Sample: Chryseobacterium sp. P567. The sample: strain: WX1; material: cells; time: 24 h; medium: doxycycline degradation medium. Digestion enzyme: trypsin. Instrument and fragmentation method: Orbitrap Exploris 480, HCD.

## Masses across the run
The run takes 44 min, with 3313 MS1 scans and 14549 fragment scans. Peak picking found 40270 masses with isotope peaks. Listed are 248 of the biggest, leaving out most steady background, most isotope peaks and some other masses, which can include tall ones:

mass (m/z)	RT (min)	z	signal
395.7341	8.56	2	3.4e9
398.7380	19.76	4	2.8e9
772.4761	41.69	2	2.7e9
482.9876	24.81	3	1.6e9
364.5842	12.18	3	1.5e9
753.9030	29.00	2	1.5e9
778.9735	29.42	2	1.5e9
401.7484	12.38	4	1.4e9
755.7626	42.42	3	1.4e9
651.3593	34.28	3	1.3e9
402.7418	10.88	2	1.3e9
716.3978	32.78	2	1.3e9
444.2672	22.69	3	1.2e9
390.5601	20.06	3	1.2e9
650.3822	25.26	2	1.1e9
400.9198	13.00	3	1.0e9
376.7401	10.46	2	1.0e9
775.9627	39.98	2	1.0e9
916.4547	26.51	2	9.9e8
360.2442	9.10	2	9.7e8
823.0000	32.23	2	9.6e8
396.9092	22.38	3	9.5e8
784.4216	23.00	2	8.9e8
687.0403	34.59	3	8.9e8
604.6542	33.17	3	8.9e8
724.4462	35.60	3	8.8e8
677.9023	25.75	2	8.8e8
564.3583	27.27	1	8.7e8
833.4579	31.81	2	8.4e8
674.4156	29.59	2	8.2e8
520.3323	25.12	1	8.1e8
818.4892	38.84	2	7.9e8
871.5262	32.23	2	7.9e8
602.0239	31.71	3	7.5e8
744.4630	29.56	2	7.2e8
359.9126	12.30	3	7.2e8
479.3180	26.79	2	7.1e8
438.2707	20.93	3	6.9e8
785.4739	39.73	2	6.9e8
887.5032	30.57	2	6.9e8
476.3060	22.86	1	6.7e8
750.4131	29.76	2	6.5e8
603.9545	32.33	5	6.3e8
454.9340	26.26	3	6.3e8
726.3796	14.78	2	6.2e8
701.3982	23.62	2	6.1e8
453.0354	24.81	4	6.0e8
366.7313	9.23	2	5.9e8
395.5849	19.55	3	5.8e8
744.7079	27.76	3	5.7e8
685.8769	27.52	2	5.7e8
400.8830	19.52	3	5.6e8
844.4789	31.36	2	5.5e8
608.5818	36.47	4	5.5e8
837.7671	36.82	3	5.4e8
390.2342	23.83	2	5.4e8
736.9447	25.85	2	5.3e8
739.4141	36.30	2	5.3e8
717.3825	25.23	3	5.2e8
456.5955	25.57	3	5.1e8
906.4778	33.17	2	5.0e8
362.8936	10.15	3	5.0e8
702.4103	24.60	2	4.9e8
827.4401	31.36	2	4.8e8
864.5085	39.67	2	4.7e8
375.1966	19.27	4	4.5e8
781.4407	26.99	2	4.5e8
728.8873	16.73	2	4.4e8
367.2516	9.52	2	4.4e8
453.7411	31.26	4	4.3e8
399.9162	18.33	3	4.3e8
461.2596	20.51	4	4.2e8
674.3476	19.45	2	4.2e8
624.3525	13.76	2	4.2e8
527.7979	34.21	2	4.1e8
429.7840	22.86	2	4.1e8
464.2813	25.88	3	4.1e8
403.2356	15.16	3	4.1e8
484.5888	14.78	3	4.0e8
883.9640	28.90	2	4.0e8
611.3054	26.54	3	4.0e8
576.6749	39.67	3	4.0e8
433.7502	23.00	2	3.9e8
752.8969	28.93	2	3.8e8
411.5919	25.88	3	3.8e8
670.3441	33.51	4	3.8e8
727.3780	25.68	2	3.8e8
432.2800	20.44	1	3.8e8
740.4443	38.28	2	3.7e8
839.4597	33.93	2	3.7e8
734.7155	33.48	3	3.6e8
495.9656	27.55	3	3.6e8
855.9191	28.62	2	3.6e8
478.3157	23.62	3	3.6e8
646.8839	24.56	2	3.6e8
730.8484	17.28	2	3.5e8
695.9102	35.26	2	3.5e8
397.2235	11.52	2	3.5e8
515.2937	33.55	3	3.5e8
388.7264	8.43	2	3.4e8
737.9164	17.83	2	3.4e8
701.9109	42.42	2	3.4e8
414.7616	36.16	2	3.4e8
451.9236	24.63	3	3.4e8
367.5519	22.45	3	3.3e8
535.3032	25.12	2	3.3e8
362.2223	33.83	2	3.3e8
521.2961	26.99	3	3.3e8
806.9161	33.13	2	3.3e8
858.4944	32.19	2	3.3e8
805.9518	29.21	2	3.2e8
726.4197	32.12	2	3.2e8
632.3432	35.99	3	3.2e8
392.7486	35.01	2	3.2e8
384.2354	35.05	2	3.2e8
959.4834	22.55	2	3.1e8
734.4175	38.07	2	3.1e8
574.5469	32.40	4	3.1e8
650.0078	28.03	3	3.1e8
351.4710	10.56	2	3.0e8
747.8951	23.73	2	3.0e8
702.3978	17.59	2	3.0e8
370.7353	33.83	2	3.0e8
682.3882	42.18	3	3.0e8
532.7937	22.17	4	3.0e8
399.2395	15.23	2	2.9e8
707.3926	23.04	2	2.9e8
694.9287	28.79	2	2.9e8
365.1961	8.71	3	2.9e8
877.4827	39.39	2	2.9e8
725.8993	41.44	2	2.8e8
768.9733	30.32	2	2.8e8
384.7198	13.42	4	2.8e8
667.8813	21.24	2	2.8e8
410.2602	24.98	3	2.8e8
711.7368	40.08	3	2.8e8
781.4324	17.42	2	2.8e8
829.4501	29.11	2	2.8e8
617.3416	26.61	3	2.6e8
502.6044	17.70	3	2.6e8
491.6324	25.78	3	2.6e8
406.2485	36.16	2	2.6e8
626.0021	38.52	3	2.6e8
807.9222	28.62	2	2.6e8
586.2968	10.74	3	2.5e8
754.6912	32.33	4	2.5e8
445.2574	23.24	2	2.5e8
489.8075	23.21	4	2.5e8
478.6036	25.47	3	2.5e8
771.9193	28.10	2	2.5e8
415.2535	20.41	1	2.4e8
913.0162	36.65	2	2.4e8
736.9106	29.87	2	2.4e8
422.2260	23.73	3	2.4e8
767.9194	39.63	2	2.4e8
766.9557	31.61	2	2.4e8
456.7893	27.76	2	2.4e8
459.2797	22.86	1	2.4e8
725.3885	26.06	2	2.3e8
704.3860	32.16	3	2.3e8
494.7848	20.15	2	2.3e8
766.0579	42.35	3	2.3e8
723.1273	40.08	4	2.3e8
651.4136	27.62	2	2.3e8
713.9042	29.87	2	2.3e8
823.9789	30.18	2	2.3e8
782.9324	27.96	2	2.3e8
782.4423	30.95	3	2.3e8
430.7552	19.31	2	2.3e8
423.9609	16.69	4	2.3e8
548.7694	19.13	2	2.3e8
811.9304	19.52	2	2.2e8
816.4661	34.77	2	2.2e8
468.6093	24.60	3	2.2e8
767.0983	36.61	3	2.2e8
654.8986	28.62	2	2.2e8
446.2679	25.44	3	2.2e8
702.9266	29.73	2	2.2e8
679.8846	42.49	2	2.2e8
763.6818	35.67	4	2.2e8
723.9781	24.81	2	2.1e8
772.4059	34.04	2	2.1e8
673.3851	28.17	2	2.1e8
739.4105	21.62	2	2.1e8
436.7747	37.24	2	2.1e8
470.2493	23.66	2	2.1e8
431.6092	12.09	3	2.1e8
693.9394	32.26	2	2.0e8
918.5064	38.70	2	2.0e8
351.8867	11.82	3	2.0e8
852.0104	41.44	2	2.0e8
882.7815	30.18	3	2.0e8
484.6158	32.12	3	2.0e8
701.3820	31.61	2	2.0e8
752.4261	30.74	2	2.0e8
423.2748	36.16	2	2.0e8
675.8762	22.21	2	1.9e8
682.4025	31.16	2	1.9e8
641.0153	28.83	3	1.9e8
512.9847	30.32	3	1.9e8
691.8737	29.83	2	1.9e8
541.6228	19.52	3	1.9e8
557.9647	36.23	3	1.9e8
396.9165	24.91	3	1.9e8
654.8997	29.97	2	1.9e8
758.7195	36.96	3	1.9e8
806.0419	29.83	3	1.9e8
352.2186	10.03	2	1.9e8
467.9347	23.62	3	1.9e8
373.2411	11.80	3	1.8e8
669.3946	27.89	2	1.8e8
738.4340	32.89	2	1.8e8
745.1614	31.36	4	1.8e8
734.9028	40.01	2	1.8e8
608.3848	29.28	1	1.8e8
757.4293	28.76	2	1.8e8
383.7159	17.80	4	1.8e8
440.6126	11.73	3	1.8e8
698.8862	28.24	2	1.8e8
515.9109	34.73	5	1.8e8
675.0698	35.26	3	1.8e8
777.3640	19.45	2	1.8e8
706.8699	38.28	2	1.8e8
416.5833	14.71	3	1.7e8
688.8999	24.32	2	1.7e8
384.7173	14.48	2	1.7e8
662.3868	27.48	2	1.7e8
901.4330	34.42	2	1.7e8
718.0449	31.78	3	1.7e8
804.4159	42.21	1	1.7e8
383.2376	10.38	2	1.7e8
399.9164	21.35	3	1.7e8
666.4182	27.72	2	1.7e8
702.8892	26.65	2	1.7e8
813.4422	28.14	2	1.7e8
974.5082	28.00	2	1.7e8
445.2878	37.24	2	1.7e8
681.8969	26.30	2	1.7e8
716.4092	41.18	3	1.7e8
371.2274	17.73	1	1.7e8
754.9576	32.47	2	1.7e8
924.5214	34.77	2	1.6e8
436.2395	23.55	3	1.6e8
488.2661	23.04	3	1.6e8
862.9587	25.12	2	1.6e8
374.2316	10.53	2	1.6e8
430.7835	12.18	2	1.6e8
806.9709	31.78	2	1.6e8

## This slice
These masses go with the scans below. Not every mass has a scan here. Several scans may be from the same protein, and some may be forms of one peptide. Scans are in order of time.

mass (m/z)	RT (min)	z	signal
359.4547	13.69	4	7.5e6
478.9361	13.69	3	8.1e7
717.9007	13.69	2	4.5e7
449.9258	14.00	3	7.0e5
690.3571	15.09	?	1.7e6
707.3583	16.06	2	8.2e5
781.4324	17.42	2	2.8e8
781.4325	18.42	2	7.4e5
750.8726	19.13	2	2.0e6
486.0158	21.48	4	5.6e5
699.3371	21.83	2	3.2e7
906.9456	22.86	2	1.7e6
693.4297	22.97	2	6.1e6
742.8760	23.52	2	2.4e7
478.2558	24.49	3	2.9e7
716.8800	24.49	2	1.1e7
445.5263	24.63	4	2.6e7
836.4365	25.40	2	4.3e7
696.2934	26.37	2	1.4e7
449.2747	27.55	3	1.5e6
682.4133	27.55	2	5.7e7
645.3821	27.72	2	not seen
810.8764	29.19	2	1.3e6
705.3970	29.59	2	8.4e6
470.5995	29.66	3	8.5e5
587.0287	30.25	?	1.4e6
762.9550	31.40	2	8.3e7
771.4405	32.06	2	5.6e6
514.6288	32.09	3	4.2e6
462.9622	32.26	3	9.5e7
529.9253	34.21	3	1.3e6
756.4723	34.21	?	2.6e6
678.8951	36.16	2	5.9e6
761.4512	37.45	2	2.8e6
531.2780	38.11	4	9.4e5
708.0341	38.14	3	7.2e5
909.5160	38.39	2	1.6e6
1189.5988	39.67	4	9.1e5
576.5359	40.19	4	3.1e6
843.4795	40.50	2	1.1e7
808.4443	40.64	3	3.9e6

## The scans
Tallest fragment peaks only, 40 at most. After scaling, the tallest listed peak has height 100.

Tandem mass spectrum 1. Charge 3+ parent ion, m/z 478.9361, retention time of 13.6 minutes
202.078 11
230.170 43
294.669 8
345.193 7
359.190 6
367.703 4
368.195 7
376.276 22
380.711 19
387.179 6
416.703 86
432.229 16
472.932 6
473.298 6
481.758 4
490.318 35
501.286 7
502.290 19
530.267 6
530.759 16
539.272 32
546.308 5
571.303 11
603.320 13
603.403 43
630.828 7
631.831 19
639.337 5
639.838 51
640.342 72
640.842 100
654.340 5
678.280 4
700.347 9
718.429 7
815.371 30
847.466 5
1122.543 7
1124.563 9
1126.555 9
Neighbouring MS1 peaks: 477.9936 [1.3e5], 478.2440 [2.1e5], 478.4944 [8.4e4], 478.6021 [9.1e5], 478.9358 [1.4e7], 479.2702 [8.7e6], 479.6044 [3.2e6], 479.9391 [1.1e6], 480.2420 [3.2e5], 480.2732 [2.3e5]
What it could be:
1. (tmt)-SDREDLNK(tmt) 99%
Ion assignments: b5++ (416.703), tag ion (230.170), y3+ (603.403), y2+ (490.318), b5-NH3+ (815.371), y1+ (376.276), y6++ (502.290), b2+ (432.229), b3-NH3+ (571.303), b4-NH3+ (700.347), b3++ (294.669), y4+ (718.429), b7++ (530.267), parent-H2O+++ (472.932), b4++ (359.190), y5+ (847.466)

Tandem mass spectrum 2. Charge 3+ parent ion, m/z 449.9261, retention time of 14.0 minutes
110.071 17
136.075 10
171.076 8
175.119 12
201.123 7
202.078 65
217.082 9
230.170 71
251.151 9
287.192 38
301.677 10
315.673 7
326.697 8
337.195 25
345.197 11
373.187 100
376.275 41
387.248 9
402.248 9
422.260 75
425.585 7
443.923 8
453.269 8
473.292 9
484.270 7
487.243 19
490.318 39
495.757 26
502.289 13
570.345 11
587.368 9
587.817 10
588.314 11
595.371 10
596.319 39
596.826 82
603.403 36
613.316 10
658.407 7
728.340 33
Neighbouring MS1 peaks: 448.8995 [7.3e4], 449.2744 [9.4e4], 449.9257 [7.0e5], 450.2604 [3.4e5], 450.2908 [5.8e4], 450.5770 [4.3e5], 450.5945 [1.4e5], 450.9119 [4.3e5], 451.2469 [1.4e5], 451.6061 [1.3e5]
Against scan 1, the neutral mass is about 87.03 Da lighter. The peaks in common include that scan's y1+, y2+, y3+ and y6++. Shifted by that mass, divided by the ion's charge: that scan's b2+ to 345.197 (b1+ here), b3++ to 251.151 (b2++ here), b4++ to 315.673 (b3++ here), b5++ to 373.187 (b4++ here).
What it could be:
1. (tmt)-DREDLNK(tmt) 99%
Ion assignments: b4++ (373.187), tag ion (230.170), y1+ (376.275), y2+ (490.318), y3+ (603.403), b4-NH3+ (728.340), y6++ (502.289), b1+ (345.197), b3-NH3+ (613.316), y2-NH3+ (473.292), b2++ (251.151), parent-H2O+++ (443.923), b2-NH3+ (484.270), b3++ (315.673)

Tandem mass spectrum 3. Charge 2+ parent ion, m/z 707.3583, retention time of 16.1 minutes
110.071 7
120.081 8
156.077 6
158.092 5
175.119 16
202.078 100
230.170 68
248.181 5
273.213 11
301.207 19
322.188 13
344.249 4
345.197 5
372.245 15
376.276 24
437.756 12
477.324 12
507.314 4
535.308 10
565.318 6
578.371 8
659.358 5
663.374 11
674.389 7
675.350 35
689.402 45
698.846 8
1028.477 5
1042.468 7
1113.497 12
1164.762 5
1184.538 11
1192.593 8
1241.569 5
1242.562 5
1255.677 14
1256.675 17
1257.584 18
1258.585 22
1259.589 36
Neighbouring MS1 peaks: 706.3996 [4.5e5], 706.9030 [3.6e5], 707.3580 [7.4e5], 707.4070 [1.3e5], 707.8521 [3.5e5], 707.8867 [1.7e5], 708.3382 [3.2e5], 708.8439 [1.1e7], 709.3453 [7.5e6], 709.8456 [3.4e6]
What it could be:
1. (tmt)-AAYQNNNSFR 99%
Ion assignments: tag ion (230.170), b1+ (301.207), y1+ (175.119), b2+ (372.245), y2+ (322.188), y9+ (1113.497), a1+ (273.213), b3+ (535.308), F immonium (120.081), parent-NH3++ (698.846), y8+ (1042.468), y1-NH3+ (158.092), a2+ (344.249), a3+ (507.314)

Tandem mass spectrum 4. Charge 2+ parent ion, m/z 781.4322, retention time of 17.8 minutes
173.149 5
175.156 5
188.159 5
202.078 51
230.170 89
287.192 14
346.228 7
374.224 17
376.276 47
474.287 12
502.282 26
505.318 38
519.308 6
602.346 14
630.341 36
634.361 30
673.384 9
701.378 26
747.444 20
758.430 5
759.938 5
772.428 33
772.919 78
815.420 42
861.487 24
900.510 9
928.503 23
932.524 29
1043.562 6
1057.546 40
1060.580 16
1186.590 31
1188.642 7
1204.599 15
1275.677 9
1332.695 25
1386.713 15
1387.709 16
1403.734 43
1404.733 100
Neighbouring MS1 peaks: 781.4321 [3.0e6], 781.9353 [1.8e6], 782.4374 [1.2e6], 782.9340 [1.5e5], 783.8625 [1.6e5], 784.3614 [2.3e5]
What it could be:
1. (tmt)-GSQQANLEEK(tmt) 99%
Ion assignments: tag ion (230.170), parent-NH3++ (772.919), y1+ (376.276), b6+ (815.420), b8+ (1057.546), y2+ (505.318), b4+ (630.341), parent-H2O++ (772.428), b9+ (1186.590), y3+ (634.361), y6+ (932.524), b5+ (701.378), b3+ (502.282), y5+ (861.487), b7+ (928.503), y4+ (747.444), b2+ (374.224), y7+ (1060.580), b1+ (287.192), a4+ (602.346), a3+ (474.287), a5+ (673.384), a7+ (900.510), y9+ (1275.677), a2+ (346.228), y8+ (1188.642), y7-NH3+ (1043.562)

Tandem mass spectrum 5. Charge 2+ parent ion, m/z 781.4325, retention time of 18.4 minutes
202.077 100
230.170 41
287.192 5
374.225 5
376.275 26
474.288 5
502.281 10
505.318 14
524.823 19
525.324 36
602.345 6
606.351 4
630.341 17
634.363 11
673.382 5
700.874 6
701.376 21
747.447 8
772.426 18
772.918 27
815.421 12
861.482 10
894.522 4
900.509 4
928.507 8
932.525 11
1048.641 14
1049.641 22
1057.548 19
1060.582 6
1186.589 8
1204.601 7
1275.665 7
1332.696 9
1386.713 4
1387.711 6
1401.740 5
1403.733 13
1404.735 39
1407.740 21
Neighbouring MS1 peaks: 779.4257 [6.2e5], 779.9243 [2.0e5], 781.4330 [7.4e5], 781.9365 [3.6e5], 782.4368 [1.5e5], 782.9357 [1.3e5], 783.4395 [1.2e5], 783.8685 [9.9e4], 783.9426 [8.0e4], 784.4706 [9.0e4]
Same precursor as scan 4. Recurring here: scan 4's y1+, y2+, y3+, y4+, y5+, y6+, y7+ and y9+.
What it could be:
1. (tmt)-GSQQANLEEK(tmt) 99%
Ion assignments: tag ion (230.170), parent-NH3++ (772.918), y1+ (376.275), b5+ (701.376), b8+ (1057.548), parent-H2O++ (772.426), b4+ (630.341), y2+ (505.318), b6+ (815.421), y3+ (634.363), y6+ (932.525), b3+ (502.281), y5+ (861.482), b9+ (1186.589), y4+ (747.447), b7+ (928.507), y9+ (1275.665), a4+ (602.345), y7+ (1060.582), a3+ (474.288), b2+ (374.225), a5+ (673.382), b1+ (287.192), a7+ (900.509)

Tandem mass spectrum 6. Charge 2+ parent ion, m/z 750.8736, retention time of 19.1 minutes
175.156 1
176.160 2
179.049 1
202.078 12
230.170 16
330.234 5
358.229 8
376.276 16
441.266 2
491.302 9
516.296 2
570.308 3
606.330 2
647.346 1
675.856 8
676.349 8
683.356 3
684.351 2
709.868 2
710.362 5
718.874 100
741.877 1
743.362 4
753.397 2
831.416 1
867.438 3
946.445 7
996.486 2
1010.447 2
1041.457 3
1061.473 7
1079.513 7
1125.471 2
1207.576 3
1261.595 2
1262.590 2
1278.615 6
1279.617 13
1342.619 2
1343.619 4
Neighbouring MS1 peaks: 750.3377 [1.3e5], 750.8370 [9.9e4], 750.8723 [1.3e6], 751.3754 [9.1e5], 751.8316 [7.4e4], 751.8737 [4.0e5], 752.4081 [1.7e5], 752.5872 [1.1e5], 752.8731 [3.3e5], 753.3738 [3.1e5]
What it could be:
1. (tmt)-QM(ox)ENFDDK(tmt) 99%
Ion assignments: parent-CH4SO++ (718.874), tag ion (230.170), y1+ (376.276), y2+ (491.302), b1+ (358.229), y7-CH4SO+ (1079.513), b7-CH4SO+ (1061.473), b6-CH4SO+ (946.445), a1+ (330.234), y5+ (867.438), b3-CH4SO+ (570.308), y6+ (996.486), b4-CH4SO+ (684.351), b2-CH4SO+ (441.266), b7+ (1125.471), y4+ (753.397), y3+ (606.330), b6+ (1010.447), b5-CH4SO+ (831.416)

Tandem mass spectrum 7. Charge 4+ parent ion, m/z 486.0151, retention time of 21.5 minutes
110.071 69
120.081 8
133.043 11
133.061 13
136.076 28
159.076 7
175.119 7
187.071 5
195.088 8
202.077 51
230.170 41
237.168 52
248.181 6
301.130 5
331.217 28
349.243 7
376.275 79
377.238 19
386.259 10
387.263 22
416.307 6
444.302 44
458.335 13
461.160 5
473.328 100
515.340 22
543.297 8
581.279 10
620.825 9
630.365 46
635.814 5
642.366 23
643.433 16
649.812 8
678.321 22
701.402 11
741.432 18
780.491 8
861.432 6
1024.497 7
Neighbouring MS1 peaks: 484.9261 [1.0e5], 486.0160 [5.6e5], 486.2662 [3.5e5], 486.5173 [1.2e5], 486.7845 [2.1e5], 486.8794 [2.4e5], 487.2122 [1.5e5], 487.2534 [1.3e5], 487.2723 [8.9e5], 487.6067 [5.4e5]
What it could be:
1. (tmt)-TLAN(deam)AC(cam)YHHGIPK(tmt) 99%
Ion assignments: y2+ (473.328), y1+ (376.275), H immonium (110.071), y2++ (237.168), b4+ (630.365), b2+ (444.302), tag ion (230.170), Y immonium (136.076), b1+ (331.217), b10++ (678.321), b3+ (515.340), y4+ (643.433), b5+ (701.402), C(cam) immonium (133.043), b8++ (581.279), y8++ (620.825), y5+ (780.491), b9++ (649.812), internal-HG (195.088), b7+ (1024.497), internal-AN(deam)-CO (159.076), a2+ (416.307), b6+ (861.432), internal-C(cam)YH (461.160), internal-YH (301.130), internal-AN(deam) (187.071)

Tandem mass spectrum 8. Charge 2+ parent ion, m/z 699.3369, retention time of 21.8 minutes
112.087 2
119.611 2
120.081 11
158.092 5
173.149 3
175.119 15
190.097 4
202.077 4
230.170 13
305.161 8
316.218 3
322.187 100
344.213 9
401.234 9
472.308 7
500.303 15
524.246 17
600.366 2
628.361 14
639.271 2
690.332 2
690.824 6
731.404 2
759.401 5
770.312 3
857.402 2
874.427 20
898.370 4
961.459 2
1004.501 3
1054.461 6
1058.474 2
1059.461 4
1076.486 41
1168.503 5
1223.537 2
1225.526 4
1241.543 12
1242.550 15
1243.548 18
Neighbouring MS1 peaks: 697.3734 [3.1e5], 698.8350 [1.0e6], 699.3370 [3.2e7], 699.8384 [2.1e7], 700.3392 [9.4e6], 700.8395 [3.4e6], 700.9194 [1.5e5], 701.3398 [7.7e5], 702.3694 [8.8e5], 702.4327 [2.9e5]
What it could be:
1. (tmt)-NGVQMDSDFR 99%
Ion assignments: y2+ (322.187), b8+ (1076.486), b6+ (874.427), y4+ (524.246), y1+ (175.119), b3+ (500.303), b4+ (628.361), tag ion (230.170), F immonium (120.081), b1+ (344.213), b2+ (401.234), y2-NH3+ (305.161), a3+ (472.308), parent-NH3++ (690.824), y9+ (1054.461), y1-NH3+ (158.092), b5+ (759.401), b8-NH3+ (1059.461), y7+ (898.370), a1+ (316.218), y6+ (770.312), b7+ (961.459), b6-NH3+ (857.402), parent-H2O++ (690.332), b8-H2O+ (1058.474), a4+ (600.366), R-NH3 immonium (112.087), a5+ (731.404), y5+ (639.271)

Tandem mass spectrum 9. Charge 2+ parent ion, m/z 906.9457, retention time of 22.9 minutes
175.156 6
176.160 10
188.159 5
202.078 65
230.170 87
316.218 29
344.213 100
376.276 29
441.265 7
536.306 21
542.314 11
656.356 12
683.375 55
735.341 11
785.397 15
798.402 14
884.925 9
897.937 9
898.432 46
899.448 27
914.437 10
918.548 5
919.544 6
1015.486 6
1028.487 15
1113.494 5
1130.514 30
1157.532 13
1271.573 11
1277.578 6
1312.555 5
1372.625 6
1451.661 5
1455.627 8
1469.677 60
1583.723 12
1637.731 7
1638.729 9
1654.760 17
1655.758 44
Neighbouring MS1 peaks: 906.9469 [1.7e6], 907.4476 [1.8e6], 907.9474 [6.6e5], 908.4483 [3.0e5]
What it could be:
1. (tmt)-NPTNEETDFC(cam)K(tmt) 99%
Ion assignments: b1+ (344.213), tag ion (230.170), y10+ (1469.677), y3+ (683.375), parent-NH3++ (898.432), b8+ (1130.514), a1+ (316.218), y1+ (376.276), y5+ (899.448), y2+ (536.306), y6+ (1028.487), b5+ (785.397), y4+ (798.402), y7+ (1157.532), b4+ (656.356), y8+ (1271.573), b3+ (542.314), y10++ (735.341), b6+ (914.437), parent-H2O++ (897.937), b2+ (441.265), y9+ (1372.625), b7+ (1015.486), b9+ (1277.578), y10-H2O+ (1451.661), b8-NH3+ (1113.494)

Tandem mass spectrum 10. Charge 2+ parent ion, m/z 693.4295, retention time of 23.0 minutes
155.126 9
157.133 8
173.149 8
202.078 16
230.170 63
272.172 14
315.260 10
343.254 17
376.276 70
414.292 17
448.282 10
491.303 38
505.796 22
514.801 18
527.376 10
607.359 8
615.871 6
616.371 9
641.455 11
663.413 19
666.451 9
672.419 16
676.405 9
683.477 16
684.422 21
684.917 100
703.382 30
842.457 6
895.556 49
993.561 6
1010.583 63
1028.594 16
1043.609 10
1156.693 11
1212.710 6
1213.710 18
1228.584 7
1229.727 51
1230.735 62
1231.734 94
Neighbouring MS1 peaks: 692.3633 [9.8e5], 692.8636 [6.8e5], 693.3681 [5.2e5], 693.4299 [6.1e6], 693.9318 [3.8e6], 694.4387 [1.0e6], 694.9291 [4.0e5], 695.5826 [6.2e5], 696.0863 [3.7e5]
What it could be:
1. (tmt)-IAIRPDDK(tmt) 99%
Ion assignments: parent-NH3++ (684.917), y1+ (376.276), tag ion (230.170), b7+ (1010.583), b6+ (895.556), y2+ (491.303), y4+ (703.382), b7++ (505.796), parent-H2O++ (684.422), b2+ (414.292), b1+ (343.254), b4+ (683.477), b6++ (448.282), b3+ (527.376), y7+ (1043.609), a1+ (315.260), b4-NH3+ (666.451), b7-NH3+ (993.561), y5-NH3+ (842.457)

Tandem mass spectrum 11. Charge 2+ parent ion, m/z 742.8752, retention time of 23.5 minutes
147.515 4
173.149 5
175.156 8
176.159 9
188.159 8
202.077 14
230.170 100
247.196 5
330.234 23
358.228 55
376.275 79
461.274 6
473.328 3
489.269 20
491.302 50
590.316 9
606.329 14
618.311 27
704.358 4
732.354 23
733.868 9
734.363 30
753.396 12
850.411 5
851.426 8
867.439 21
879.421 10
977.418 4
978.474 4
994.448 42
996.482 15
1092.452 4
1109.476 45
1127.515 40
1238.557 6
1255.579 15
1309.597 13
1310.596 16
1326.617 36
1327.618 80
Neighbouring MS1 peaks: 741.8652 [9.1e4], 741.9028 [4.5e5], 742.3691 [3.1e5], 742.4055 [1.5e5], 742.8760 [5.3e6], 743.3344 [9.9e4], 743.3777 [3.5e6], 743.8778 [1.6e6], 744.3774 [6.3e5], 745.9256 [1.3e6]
Against scan 6, this peptide measures about 16.00 Da lighter. The peaks in common include that scan's b1+, y1+, y2+, y3+, y4+, y5+ and y6+. Shifted by that mass: scan 6's b6+ to 994.448, b7+ to 1109.476.
What it could be:
1. (tmt)-QMENFDDK(tmt) 99%
Ion assignments: tag ion (230.170), y1+ (376.275), b1+ (358.228), y2+ (491.302), b7+ (1109.476), b6+ (994.448), y7+ (1127.515), parent-NH3++ (734.363), b3+ (618.311), a1+ (330.234), b4+ (732.354), y5+ (867.439), b2+ (489.269), y6+ (996.482), y3+ (606.329), y4+ (753.396), b5+ (879.421), parent-H2O++ (733.868), a3+ (590.316), a5+ (851.426), a2+ (461.274), y5-NH3+ (850.411), b6-NH3+ (977.418), b7-NH3+ (1092.452), a4+ (704.358), y6-H2O+ (978.474)

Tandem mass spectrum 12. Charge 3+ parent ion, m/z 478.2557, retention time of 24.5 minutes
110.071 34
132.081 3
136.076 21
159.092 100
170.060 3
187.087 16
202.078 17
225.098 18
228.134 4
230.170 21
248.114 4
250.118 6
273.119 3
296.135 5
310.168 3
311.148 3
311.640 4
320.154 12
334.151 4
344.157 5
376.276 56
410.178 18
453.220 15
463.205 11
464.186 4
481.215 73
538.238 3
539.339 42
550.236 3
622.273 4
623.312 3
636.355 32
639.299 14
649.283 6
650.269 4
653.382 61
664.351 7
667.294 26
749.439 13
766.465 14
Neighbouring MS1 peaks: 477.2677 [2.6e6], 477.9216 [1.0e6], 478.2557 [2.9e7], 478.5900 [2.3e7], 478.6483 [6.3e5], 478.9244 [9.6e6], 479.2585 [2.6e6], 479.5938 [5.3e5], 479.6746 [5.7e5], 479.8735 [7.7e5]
What it could be:
1. HSANAWLNYK(tmt) 99%
Ion assignments: W immonium (159.092), b5+ (481.215), y3+ (653.382), y1+ (376.276), y2+ (539.339), H immonium (110.071), y3-NH3+ (636.355), b6+ (667.294), Y immonium (136.076), tag ion (230.170), b2+ (225.098), b4+ (410.178), a5+ (453.220), a6+ (639.299), y4+ (766.465), y4-NH3+ (749.439), b5-H2O+ (463.205), b6-H2O+ (649.283), internal-SANA (344.157), b3+ (296.135), internal-LN (228.134), b5-NH3+ (464.186), b6-NH3+ (650.269), b6++ (334.151), internal-SAN (273.119)

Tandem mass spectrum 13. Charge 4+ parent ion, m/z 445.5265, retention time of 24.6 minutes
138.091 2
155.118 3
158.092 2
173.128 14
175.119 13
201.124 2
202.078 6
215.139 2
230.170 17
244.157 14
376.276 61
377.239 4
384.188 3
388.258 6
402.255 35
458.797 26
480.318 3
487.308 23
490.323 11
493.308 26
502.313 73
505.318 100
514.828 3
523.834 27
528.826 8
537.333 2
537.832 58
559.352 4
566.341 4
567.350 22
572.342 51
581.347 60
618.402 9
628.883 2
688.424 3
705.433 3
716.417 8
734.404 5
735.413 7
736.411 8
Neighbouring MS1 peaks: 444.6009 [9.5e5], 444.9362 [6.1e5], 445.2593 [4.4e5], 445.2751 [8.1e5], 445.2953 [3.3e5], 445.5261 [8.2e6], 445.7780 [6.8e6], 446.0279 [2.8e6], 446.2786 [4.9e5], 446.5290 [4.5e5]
What it could be:
1. (tmt)-K(tmt)SELSASIEK(tmt) 99%
Ion assignments: y2+ (505.318), b5++ (502.313), y1+ (376.276), b7++ (581.347), b6++ (537.832), b7-H2O++ (572.342), b3++ (402.255), b5-H2O++ (493.308), b4++ (458.797), y2-H2O+ (487.308), tag ion (230.170), internal-LS-CO (173.128), y2-H2O++ (244.157), y3+ (618.402), b6-H2O++ (528.826), y4+ (705.433), internal-LS (201.124), b8-H2O++ (628.883)

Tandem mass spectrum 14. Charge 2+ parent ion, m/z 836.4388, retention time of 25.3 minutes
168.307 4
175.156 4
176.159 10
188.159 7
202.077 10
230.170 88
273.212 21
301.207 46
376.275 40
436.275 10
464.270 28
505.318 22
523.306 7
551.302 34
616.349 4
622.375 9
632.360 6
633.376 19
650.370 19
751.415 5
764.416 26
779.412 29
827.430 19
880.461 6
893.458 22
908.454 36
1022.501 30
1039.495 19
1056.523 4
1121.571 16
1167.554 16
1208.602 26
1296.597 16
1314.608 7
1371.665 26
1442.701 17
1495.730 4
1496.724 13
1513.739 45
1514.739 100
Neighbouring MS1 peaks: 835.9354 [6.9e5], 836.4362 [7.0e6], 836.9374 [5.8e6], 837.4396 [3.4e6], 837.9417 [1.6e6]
What it could be:
1. (tmt)-AYSVEEMQEK(tmt) 99%
Ion assignments: tag ion (230.170), b1+ (301.207), y1+ (376.275), b6+ (908.454), b3+ (551.302), y6+ (1022.501), b5+ (779.412), b2+ (464.270), y9+ (1371.665), y8+ (1208.602), y4+ (764.416), y2+ (505.318), y5+ (893.458), a1+ (273.212), parent-H2O++ (827.430), y3+ (633.376), b4+ (650.370), b7+ (1039.495), b9+ (1296.597), b8+ (1167.554), y7+ (1121.571), a2+ (436.275), a4+ (622.375), a3+ (523.306), b4-H2O+ (632.360), a6+ (880.461), a5+ (751.415), y3-NH3+ (616.349)

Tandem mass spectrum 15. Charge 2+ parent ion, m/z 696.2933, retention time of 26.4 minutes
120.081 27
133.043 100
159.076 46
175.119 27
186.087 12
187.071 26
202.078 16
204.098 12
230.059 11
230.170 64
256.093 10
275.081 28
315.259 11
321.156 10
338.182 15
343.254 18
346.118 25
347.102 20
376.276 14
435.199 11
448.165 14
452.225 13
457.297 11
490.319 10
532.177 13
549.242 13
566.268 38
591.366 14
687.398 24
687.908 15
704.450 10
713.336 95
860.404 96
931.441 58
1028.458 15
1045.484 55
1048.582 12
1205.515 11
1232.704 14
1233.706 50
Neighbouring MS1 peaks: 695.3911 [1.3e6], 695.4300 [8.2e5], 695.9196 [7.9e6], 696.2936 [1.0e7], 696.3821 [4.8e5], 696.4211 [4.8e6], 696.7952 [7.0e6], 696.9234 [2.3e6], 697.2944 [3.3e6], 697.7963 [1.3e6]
What it could be:
1. DAC(cam)NAFFNNYR 99%
Ion assignments: C(cam) immonium (133.043), y6+ (860.404), y5+ (713.336), y7+ (931.441), y8+ (1045.484), a2+ (159.076), y4+ (566.268), internal-C(cam)N (275.081), F immonium (120.081), y1+ (175.119), b2+ (187.071), internal-AC(cam)N (346.118), b3+ (347.102), y2+ (338.182), y8-NH3+ (1028.458), y4-NH3+ (549.242), y3+ (452.225), b5+ (532.177), internal-NA (186.087), y3-NH3+ (435.199), y9+ (1205.515), y2-NH3+ (321.156)

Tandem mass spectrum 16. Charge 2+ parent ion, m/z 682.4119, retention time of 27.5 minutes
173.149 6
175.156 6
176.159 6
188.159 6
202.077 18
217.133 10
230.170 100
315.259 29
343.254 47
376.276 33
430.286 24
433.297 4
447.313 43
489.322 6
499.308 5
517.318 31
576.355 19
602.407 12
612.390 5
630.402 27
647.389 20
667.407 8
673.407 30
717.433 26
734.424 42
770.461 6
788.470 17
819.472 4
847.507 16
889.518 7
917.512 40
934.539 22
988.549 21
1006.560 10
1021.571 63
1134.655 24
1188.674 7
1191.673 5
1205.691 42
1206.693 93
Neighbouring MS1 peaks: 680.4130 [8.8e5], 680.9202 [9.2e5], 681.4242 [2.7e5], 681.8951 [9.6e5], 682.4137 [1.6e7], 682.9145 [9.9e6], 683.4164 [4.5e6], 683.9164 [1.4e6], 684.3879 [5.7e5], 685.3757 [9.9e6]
What it could be:
1. (tmt)-LSSLSAEAK(tmt) 50%
2. (tmt)-ISSLSAEAK(tmt) 50%
Mass alone cannot separate the I and L versions.
Ion assignments (top candidate): tag ion (230.170), y8+ (1021.571), b1+ (343.254), y2+ (447.313), y5+ (734.424), b7+ (917.512), y1+ (376.276), b3+ (517.318), parent-H2O++ (673.407), a1+ (315.259), b4+ (630.402), b5+ (717.433), b2+ (430.286), y7+ (934.539), b8+ (988.549), y4+ (647.389), y3+ (576.355), b6+ (788.470), y6+ (847.507), a4+ (602.407), a7+ (889.518), a3+ (489.322), b6-H2O+ (770.461), b3-H2O+ (499.308), b4-H2O+ (612.390)

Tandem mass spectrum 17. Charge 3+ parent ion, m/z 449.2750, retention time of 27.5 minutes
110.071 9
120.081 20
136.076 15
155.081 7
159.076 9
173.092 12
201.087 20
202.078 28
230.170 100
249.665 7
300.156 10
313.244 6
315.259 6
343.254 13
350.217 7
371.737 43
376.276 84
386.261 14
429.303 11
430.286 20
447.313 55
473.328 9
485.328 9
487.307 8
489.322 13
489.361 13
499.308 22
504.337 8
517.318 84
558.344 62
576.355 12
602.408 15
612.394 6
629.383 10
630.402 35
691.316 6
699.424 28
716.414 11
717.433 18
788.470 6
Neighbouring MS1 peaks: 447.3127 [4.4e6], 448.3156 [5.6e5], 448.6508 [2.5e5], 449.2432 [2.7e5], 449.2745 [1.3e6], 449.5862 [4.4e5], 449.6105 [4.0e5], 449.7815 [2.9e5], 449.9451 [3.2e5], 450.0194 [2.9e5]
What it could be:
1. (tmt)-LSSLSAE(-h2o)AK(tmt) 40%
2. (tmt)-ISSLSAE(-h2o)AK(tmt) 40%
3. something unlisted 20%
Mass alone cannot separate the I and L versions.
Ion assignments (top candidate): tag ion (230.170), y1+ (376.276), b3+ (517.318), y3+ (558.344), y2+ (447.313), b4+ (630.402), b5-H2O+ (699.424), b3-H2O+ (499.308), b2+ (430.286), b5+ (717.433), a4+ (602.408), b1+ (343.254), a3+ (489.322), y2-H2O+ (429.303), y5+ (716.414), y4+ (629.383), internal-SA (159.076), b6+ (788.470), b4-H2O+ (612.394), a1+ (315.259)

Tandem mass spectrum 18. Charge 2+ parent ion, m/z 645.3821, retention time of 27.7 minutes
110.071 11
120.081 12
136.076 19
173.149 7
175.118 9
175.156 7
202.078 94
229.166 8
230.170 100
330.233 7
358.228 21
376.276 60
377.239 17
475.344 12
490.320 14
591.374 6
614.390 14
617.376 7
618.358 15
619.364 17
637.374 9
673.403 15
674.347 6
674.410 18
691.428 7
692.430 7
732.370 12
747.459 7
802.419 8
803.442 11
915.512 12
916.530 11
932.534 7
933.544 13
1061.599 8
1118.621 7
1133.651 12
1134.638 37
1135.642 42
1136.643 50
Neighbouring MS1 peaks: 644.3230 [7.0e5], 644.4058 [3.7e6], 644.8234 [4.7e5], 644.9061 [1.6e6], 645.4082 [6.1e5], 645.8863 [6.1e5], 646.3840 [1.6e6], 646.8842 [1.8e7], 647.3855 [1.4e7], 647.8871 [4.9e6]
What it could be:
1. (tmt)-QWEAGIK(tmt) 85%
2. something unlisted 15%
Ion assignments: tag ion (230.170), y1+ (376.276), b1+ (358.228), y6-NH3+ (915.512), y6+ (932.534), a1+ (330.233)

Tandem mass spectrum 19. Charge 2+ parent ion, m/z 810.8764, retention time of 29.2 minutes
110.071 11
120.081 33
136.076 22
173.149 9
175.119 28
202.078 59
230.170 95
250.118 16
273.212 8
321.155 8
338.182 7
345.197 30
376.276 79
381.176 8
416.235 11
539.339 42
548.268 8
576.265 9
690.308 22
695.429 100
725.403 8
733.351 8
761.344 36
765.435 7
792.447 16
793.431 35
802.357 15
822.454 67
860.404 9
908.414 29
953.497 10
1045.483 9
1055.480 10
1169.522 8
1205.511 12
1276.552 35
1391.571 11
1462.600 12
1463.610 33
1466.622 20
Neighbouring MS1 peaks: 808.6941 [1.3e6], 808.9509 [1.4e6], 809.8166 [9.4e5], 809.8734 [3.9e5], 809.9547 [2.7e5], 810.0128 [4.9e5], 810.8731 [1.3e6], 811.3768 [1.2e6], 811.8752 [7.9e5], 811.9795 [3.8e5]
Against scan 15, this peptide measures about 229.17 Da heavier. Shared peaks include scan 15's y1+, y2+, y6+, y8+ and y9+. Moved by the same mass: scan 15's b2+ to 416.235, b3+ to 576.265, b5+ to 761.344.
What it could be:
1. (tmt)-DAC(cam)NAFFNNYR 99%
Ion assignments: tag ion (230.170), b5+ (761.344), y10+ (1276.552), F immonium (120.081), b1+ (345.197), b6+ (908.414), y1+ (175.119), Y immonium (136.076), b4+ (690.308), parent-NH3++ (802.357), y9+ (1205.511), b2+ (416.235), b7+ (1055.480), b3+ (576.265), y6+ (860.404), y8+ (1045.483), b8+ (1169.522), a3+ (548.268), y2-NH3+ (321.155), a5+ (733.351), y2+ (338.182)

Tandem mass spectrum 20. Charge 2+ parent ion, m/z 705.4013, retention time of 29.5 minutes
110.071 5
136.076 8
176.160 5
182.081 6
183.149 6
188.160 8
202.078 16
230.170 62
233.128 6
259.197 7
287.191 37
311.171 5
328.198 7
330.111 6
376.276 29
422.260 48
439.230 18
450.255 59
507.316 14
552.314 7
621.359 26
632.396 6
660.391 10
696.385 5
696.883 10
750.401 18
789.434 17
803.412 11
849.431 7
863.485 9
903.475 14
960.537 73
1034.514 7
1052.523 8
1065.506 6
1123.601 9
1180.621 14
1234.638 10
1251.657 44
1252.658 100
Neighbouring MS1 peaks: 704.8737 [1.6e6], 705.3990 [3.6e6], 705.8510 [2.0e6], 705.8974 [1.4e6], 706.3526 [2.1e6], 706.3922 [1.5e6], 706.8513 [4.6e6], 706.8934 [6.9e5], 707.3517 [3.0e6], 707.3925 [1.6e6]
What it could be:
1. (tmt)-GYPLENMK(tmt) 90%
Ion assignments: y6+ (960.537), tag ion (230.170), b2+ (450.255), a2+ (422.260), b1+ (287.191), y1+ (376.276), y3+ (621.359), y4+ (750.401), b5+ (789.434), b6+ (903.475), y2+ (507.316), b4+ (660.391), parent-NH3++ (696.883), y7+ (1123.601), y5+ (863.485), Y immonium (136.076), b7+ (1034.514), a1+ (259.197), a4+ (632.396), parent-H2O++ (696.385)

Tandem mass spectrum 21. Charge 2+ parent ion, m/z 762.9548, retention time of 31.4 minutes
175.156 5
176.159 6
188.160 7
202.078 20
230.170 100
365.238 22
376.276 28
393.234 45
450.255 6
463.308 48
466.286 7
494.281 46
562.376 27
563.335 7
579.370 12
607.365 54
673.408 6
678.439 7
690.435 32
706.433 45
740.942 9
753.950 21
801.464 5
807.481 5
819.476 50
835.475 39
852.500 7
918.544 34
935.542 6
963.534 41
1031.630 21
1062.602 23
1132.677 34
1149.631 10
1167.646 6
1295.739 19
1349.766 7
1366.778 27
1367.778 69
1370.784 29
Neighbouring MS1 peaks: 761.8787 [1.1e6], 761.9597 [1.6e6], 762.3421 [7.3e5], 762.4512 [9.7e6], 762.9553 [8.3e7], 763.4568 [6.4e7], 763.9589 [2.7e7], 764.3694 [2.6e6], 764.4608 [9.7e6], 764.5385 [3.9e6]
What it could be:
1. (tmt)-YTLVEQVSK(tmt) 99%
Ion assignments: tag ion (230.170), b3+ (607.365), y5+ (819.476), y2+ (463.308), b2+ (494.281), b1+ (393.234), b4+ (706.433), b6+ (963.534), b5+ (835.475), y8+ (1132.677), y6+ (918.544), y4+ (690.435), y1+ (376.276), y3+ (562.376), b7+ (1062.602), a1+ (365.238), y7+ (1031.630), parent-H2O++ (753.950), a3+ (579.370), b8+ (1149.631), a2+ (466.286), a4+ (678.439), y4-NH3+ (673.408), a6+ (935.542), y5-H2O+ (801.464), a5+ (807.481)

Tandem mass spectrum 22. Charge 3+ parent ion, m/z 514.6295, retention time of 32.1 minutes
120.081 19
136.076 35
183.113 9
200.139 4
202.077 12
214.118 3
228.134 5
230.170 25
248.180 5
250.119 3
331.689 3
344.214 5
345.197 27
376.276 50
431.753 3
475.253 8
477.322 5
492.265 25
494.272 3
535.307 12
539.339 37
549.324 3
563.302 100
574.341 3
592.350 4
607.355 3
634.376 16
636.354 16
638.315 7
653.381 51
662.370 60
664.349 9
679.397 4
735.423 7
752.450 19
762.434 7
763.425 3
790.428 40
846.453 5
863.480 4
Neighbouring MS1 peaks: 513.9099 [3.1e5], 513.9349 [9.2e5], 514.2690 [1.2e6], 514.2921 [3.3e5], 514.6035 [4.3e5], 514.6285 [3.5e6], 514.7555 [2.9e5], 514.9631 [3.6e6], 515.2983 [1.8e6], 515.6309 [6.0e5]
What it could be:
1. (tmt)-N(deam)FAVQVNYK(tmt) 99%
Ion assignments: b3+ (563.302), b4+ (662.370), y3+ (653.381), y1+ (376.276), b5+ (790.428), y2+ (539.339), Y immonium (136.076), b1+ (345.197), b2+ (492.265), tag ion (230.170), y4+ (752.450), F immonium (120.081), y3-NH3+ (636.354), a4+ (634.376), a3+ (535.307), a5+ (762.434), y4-NH3+ (735.423), internal-VQ (228.134), y5-NH3+ (863.480), internal-VQ-CO (200.139), internal-VN (214.118)

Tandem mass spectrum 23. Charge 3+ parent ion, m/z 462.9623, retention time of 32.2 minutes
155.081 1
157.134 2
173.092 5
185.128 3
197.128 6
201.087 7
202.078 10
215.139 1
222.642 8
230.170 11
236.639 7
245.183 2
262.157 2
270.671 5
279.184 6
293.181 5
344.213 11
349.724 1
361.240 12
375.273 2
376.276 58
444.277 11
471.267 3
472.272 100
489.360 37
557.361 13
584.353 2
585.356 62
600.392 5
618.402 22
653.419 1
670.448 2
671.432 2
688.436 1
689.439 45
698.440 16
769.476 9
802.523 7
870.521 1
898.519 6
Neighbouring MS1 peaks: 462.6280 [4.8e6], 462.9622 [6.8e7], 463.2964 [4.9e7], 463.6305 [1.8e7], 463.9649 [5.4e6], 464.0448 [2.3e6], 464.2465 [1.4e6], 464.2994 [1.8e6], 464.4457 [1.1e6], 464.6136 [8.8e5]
What it could be:
1. (tmt)-NQIIAEIK(tmt) 70%
2. (tmt)-NQLLAEIK(tmt) 20%
Mass alone cannot separate the I and L versions.
Ion assignments (top candidate): b2+ (472.272), b3+ (585.356), y1+ (376.276), y4+ (689.439), y2+ (489.360), y3+ (618.402), b4+ (698.440), a3+ (557.361), tag ion (230.170), a2+ (444.277), b1+ (344.213), b5+ (769.476), internal-AE (201.087), y5+ (802.523), b6+ (898.519), internal-AE-CO (173.092), y3-H2O+ (600.392), internal-IA (185.128), y4-H2O+ (671.432), internal-IA-CO (157.134), a4+ (670.448), y2++ (245.183), a6+ (870.521)

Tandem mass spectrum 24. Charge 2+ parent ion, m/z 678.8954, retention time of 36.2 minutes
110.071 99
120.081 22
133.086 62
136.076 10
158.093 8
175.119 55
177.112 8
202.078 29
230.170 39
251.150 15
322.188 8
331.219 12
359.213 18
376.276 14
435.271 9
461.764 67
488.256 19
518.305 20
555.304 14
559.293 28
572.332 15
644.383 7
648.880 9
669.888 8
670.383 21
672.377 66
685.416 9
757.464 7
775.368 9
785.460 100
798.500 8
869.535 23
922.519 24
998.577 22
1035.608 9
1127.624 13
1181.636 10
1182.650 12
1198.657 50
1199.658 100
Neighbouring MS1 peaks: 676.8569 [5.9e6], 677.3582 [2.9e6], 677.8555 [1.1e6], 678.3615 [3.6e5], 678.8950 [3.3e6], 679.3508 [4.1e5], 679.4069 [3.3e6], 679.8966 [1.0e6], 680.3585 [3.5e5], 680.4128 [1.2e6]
What it could be:
1. (tmt)-EEALIHLFR 99%
Ion assignments: b5+ (785.460), H immonium (110.071), b6++ (461.764), b4+ (672.377), y1+ (175.119), tag ion (230.170), b3+ (559.293), b6+ (922.519), y7+ (869.535), F immonium (120.081), y8+ (998.577), parent-NH3++ (670.383), b7++ (518.305), b2+ (488.256), b1+ (359.213), internal-IH (251.150), y4+ (572.332), y4-NH3+ (555.304), a1+ (331.219), y3+ (435.271), b7+ (1035.608), y5+ (685.416), y2+ (322.188), parent-H2O++ (669.888), y6+ (798.500), y1-NH3+ (158.093), a4+ (644.383), a5+ (757.464)

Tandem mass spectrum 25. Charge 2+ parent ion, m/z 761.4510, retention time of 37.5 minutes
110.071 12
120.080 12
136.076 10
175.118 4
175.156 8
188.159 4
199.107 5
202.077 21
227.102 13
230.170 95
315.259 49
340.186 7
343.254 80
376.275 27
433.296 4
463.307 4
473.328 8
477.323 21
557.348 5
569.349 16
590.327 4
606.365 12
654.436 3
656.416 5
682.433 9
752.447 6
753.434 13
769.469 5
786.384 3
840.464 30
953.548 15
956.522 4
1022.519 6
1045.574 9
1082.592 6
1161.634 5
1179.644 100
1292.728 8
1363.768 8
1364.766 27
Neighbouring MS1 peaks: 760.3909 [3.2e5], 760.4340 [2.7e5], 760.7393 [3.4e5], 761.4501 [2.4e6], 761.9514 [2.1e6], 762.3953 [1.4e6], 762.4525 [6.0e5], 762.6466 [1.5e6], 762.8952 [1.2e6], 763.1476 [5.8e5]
What it could be:
1. (tmt)-LPEISFETK(tmt) 99%
Ion assignments: y8+ (1179.644), tag ion (230.170), b1+ (343.254), a1+ (315.259), y5+ (840.464), y1+ (376.275), y2+ (477.323), b3+ (569.349), y6+ (953.548), internal-PE (227.102), y4+ (753.434), F immonium (120.080), y3+ (606.365), b7+ (1045.574), b4+ (682.433), internal-PEI (340.186), parent-H2O++ (752.447), y7+ (1082.592), y8-H2O+ (1161.634), internal-PE-CO (199.107), b5+ (769.469), y8++ (590.327), a4+ (654.436)

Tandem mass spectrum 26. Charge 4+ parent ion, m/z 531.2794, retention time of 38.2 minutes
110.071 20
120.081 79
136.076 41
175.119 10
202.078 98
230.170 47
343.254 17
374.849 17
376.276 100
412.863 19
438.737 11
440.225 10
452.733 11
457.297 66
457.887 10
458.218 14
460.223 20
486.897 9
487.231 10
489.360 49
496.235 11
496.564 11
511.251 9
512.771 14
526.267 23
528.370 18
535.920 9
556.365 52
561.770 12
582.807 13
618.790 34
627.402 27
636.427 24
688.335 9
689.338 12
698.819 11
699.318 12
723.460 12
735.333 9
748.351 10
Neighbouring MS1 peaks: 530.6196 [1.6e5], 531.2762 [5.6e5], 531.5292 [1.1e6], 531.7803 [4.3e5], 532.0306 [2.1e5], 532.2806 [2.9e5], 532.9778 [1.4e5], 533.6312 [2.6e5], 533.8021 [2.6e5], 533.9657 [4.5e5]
What it could be:
1. (tmt)-LNVAVDQDNYSFLK(tmt), carrying a potassium ion in place of a proton (+37.956 Da) at an undetermined site 90%
Ion assignments: y1+ (376.276), F immonium (120.081), b2+ (457.297), b3+ (556.365), y2+ (489.360), tag ion (230.170), Y immonium (136.076), b4+ (627.402), y3+ (636.427), a3+ (528.370), b1+ (343.254), y9++ M+1 (699.318), y4+ (723.460), y9++ (698.819), y10++ (748.351), internal-YSFL (511.251)

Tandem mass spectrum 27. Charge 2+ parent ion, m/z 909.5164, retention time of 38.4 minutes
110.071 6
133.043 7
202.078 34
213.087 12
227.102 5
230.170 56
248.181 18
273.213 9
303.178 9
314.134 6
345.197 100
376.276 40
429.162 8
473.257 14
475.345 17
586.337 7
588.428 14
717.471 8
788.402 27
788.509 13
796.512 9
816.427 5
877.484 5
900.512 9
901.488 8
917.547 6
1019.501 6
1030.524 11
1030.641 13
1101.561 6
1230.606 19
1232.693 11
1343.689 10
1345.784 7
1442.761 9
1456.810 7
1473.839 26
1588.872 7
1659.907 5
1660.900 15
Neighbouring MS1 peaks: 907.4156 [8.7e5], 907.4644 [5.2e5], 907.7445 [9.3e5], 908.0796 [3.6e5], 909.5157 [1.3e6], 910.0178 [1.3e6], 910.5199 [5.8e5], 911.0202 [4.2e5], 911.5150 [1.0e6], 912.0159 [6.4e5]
What it could be:
1. (tmt)-N(deam)QISDLEAEIVK(tmt) 99%
Ion assignments: b1+ (345.197), tag ion (230.170), y1+ (376.276), b5+ (788.402), y11+ (1473.839), b9+ (1230.606), y2+ (475.345), b2+ (473.257), y3+ (588.428), y7+ (1030.641), y5+ (788.509), y9+ (1232.693), b7+ (1030.524), b10+ (1343.689), parent-H2O++ (900.512), b11+ (1442.761), b6+ (901.488), y4+ (717.471), b3+ (586.337), y10+ (1345.784), y11-NH3+ (1456.810), b8+ (1101.561), y6+ (917.547)

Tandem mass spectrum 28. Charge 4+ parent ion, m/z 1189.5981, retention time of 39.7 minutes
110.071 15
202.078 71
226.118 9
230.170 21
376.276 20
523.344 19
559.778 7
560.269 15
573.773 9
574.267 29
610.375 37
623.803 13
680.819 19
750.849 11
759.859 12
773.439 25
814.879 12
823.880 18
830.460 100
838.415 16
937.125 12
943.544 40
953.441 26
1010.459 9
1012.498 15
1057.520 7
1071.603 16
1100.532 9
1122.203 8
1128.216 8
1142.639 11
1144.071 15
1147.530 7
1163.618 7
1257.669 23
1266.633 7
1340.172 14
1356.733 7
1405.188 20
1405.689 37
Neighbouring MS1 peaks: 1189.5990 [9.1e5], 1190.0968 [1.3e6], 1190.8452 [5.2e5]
What it could be:
1. (tmt)-YTNTEN(deam)GHVNGTQPGEK(tmt)PFFMPQYTTVDAQIGYSFK(tmt) 98%
Ion assignments: y5+ (830.460), y6+ (943.544), b21++ M+1 (1405.689), y3+ (610.375), b8++ (574.267), b6+ (953.441), y4+ (773.439), y9+ (1257.669), tag ion (230.170), y1+ (376.276), b21++ (1405.188), y2+ (523.344), b10++ (680.819), b13++ (823.880), y7+ (1071.603), b5+ (838.415), b17++ (1144.071), H immonium (110.071), b9++ (623.803), b12++ (759.859), b21+++ (937.125), b13-H2O++ (814.879), b12-H2O++ (750.849), y8+ (1142.639), internal-QP (226.118), b7+ (1010.459), b8+ (1147.530), y10+ (1356.733)

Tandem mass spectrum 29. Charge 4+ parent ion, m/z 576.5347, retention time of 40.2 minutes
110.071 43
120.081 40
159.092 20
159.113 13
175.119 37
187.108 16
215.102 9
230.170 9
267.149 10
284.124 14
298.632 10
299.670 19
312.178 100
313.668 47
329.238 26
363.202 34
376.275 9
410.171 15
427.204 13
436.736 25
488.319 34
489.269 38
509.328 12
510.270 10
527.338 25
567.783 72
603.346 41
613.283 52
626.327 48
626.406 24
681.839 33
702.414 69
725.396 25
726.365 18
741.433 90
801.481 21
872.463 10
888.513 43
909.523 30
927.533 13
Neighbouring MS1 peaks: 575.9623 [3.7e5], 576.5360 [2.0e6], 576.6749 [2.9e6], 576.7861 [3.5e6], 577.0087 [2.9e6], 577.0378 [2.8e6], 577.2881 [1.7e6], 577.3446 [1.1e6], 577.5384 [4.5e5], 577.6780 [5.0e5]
What it could be:
1. (tmt)-MQHVFFDLDNTLWDHR 99%
Ion assignments: y2+ (312.178), b7++ (567.783), y4+ (613.283), b3+ (626.327), b3++ (313.668), H immonium (110.071), F immonium (120.081), b2+ (489.269), y1+ (175.119), b4++ (363.202), b9++ (681.839), b5++ (436.736), b4+ (725.396), W immonium (159.092), y5+ (726.365), internal-FFD (410.171), y3+ (427.204), b6++ (510.270), b5+ (872.463), y4-NH3++ (298.632), tag ion (230.170)

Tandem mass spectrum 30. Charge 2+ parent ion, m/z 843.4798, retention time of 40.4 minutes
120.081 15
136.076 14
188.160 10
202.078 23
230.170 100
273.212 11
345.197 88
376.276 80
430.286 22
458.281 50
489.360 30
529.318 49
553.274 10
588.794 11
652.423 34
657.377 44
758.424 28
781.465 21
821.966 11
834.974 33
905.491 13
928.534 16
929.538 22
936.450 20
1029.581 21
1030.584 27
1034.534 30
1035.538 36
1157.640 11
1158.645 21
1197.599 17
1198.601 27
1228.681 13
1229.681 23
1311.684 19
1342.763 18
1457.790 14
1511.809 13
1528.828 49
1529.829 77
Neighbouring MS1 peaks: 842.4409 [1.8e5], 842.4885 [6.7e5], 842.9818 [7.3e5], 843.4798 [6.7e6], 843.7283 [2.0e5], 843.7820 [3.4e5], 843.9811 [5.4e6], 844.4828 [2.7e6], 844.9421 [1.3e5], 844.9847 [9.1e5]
What it could be:
1. (tmt)-DLAQTFEYLK(tmt) 99%
Ion assignments: tag ion (230.170), b1+ (345.197), y1+ (376.276), b2+ (458.281), b3+ (529.318), b4+ (657.377), b7+ M+1 (1035.538), y3+ (652.423), y2+ (489.360), b7+ (1034.534), b5+ (758.424), y6+ M+1 (1030.584), a2+ (430.286), y6+ (1029.581), y4+ (781.465), b8+ (1197.599), y5+ (928.534), F immonium (120.081), Y immonium (136.076), b6+ (905.491), y8+ (1228.681), y7+ (1157.640)

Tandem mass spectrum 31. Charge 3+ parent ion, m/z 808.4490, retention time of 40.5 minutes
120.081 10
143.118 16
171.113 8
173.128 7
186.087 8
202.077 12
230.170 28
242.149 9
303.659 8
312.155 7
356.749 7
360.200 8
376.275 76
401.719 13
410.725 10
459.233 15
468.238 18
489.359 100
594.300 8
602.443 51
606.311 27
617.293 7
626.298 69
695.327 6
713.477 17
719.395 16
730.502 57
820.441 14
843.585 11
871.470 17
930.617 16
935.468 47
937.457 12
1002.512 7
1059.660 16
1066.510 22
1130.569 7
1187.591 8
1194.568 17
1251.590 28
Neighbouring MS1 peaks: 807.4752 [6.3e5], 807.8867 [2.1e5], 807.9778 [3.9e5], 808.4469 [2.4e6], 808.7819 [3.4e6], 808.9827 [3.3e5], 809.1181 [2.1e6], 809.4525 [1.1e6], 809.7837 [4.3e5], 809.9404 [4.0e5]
What it could be:
1. (tmt)-TAGM(ox)LTDMQGIESIQIIK(tmt) 99%
Ion assignments: y2+ (489.359), y1+ (376.275), y4+ (730.502), y3+ (602.443), b7+ (935.468), tag ion (230.170), b10+ (1251.590), b4+ (606.311), b8+ (1066.510), b7-CH4SO+ (871.470), y4-NH3+ (713.477), b9+ (1194.568), internal-GI-CO (143.118), b5+ (719.395), y7+ (1059.660), y6+ (930.617), b6+ (820.441), y5+ (843.585), internal-IQ (242.149), internal-GI (171.113), internal-QG (186.087), b10-CH4SO+ (1187.591), b8-CH4SO+ (1002.512), b9-CH4SO+ (1130.569)

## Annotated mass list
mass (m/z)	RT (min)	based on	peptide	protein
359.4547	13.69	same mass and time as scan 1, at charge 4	(tmt)-SDREDLNK(tmt)	TonB-dependent siderophore receptor (A0A411DNI3)
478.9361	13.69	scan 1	(tmt)-SDREDLNK(tmt)	TonB-dependent siderophore receptor (A0A411DNI3)
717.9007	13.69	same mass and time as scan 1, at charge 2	(tmt)-SDREDLNK(tmt)	TonB-dependent siderophore receptor (A0A411DNI3)
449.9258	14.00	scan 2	(tmt)-DREDLNK(tmt)	TonB-dependent siderophore receptor (A0A411DNI3)
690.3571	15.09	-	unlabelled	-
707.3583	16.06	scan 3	(tmt)-AAYQNNNSFR	TonB-dependent siderophore receptor (A0A411DNI3)
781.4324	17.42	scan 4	(tmt)-GSQQANLEEK(tmt)	DUF349 domain-containing protein (A0A411DPI9)
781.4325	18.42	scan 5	(tmt)-GSQQANLEEK(tmt)	DUF349 domain-containing protein (A0A411DPI9)
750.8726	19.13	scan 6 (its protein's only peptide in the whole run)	(tmt)-QM(ox)ENFDDK(tmt)	mraZ (rests on one peptide)
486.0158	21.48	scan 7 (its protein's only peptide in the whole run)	(tmt)-TLAN(deam)AC(cam)YHHGIPK(tmt)	Oxidoreductase (A0A0N0ZUK2) (rests on one peptide)
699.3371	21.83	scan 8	(tmt)-NGVQMDSDFR	TonB-dependent siderophore receptor (A0A411DNI3)
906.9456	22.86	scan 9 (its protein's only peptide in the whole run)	(tmt)-NPTNEETDFC(cam)K(tmt)	Zn-dependent protease (A0A411DJK9) (rests on one peptide)
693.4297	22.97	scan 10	(tmt)-IAIRPDDK(tmt)	TonB-dependent siderophore receptor (A0A411DNI3)
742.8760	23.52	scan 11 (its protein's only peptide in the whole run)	(tmt)-QMENFDDK(tmt)	mraZ (rests on one peptide)
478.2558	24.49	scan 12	HSANAWLNYK(tmt)	TonB-dependent siderophore receptor (A0A411DNI3)
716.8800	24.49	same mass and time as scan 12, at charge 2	HSANAWLNYK(tmt)	TonB-dependent siderophore receptor (A0A411DNI3)
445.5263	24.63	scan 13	(tmt)-K(tmt)SELSASIEK(tmt)	DUF349 domain-containing protein (A0A411DPI9)
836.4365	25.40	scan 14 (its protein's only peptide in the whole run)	(tmt)-AYSVEEMQEK(tmt)	Uncharacterized protein (A0A411DQI2) (rests on one peptide)
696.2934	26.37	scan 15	DAC(cam)NAFFNNYR	DUF349 domain-containing protein (A0A411DPI9)
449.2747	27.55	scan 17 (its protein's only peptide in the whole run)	(tmt)-LSSLSAE(-h2o)AK(tmt) (I or L uncertain)	mnmG (rests on one peptide)
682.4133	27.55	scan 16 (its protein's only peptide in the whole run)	(tmt)-LSSLSAEAK(tmt) (I or L uncertain)	mnmG (rests on one peptide)
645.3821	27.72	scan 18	(tmt)-QWEAGIK(tmt)	TonB-dependent siderophore receptor (A0A411DNI3)
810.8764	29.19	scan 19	(tmt)-DAC(cam)NAFFNNYR	DUF349 domain-containing protein (A0A411DPI9)
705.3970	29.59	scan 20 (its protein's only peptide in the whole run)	(tmt)-GYPLENMK(tmt)	fusA (rests on one peptide)
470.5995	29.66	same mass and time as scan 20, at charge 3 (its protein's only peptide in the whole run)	(tmt)-GYPLENMK(tmt)	fusA (rests on one peptide)
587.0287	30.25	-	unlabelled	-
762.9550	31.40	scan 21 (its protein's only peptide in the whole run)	(tmt)-YTLVEQVSK(tmt)	DUF4377 domain-containing protein (A0AAD1DXB5) (rests on one peptide)
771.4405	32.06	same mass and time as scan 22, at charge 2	(tmt)-N(deam)FAVQVNYK(tmt)	TonB-dependent siderophore receptor (A0A411DNI3)
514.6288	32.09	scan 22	(tmt)-N(deam)FAVQVNYK(tmt)	TonB-dependent siderophore receptor (A0A411DNI3)
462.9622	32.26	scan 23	(tmt)-NQIIAEIK(tmt) (I or L uncertain)	a variant or close relative of DUF349 domain-containing protein (A0A411DPI9)
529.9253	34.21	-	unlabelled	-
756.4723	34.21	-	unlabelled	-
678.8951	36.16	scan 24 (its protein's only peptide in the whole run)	(tmt)-EEALIHLFR	hemA (rests on one peptide)
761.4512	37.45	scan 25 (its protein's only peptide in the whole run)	(tmt)-LPEISFETK(tmt)	TIGR02452 family protein (A0A411DU71) (rests on one peptide)
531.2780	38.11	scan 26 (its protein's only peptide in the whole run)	(tmt)-LNVAVDQDNYSFLK(tmt) and a potassium ion in place of a proton (+37.956 Da), position not fixed by the fragments	trhO (rests on one peptide)
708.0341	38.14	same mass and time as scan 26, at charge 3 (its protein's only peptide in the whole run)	(tmt)-LNVAVDQDNYSFLK(tmt) plus a potassium ion in place of a proton (+37.956 Da), site not determined	trhO (rests on one peptide)
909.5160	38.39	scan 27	(tmt)-N(deam)QISDLEAEIVK(tmt)	DUF349 domain-containing protein (A0A411DPI9)
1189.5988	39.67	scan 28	(tmt)-YTNTEN(deam)GHVNGTQPGEK(tmt)PFFMPQYTTVDAQIGYSFK(tmt)	TonB-dependent siderophore receptor (A0A411DNI3)
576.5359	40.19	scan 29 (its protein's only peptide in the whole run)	(tmt)-MQHVFFDLDNTLWDHR	Noncanonical pyrimidine nucleotidase, YjjG family (A0A411DNX4) (rests on one peptide)
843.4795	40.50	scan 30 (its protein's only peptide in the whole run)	(tmt)-DLAQTFEYLK(tmt)	a variant or close relative of trmH (rests on one peptide)
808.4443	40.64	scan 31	(tmt)-TAGM(ox)LTDMQGIESIQIIK(tmt)	TonB-dependent siderophore receptor (A0A411DNI3)

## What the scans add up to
- Scans 1, 2, 3, 8, 10, 12, 18, 22, 28 and 31: 10 peptides of TonB-dependent siderophore receptor (EU348_12360, A0A411DNI3, Chryseobacterium indologenes). These scans cover residues 117-144, 211-220, 234-241, 346-353, 510-516, 606-615, 645-680 and 714-722 of its 723 residues.
- Scans 4, 5, 13, 15, 19, 23 and 27: 5 peptides of DUF349 domain-containing protein (EU348_14245, A0A411DPI9, Chryseobacterium indologenes) or of its close relatives.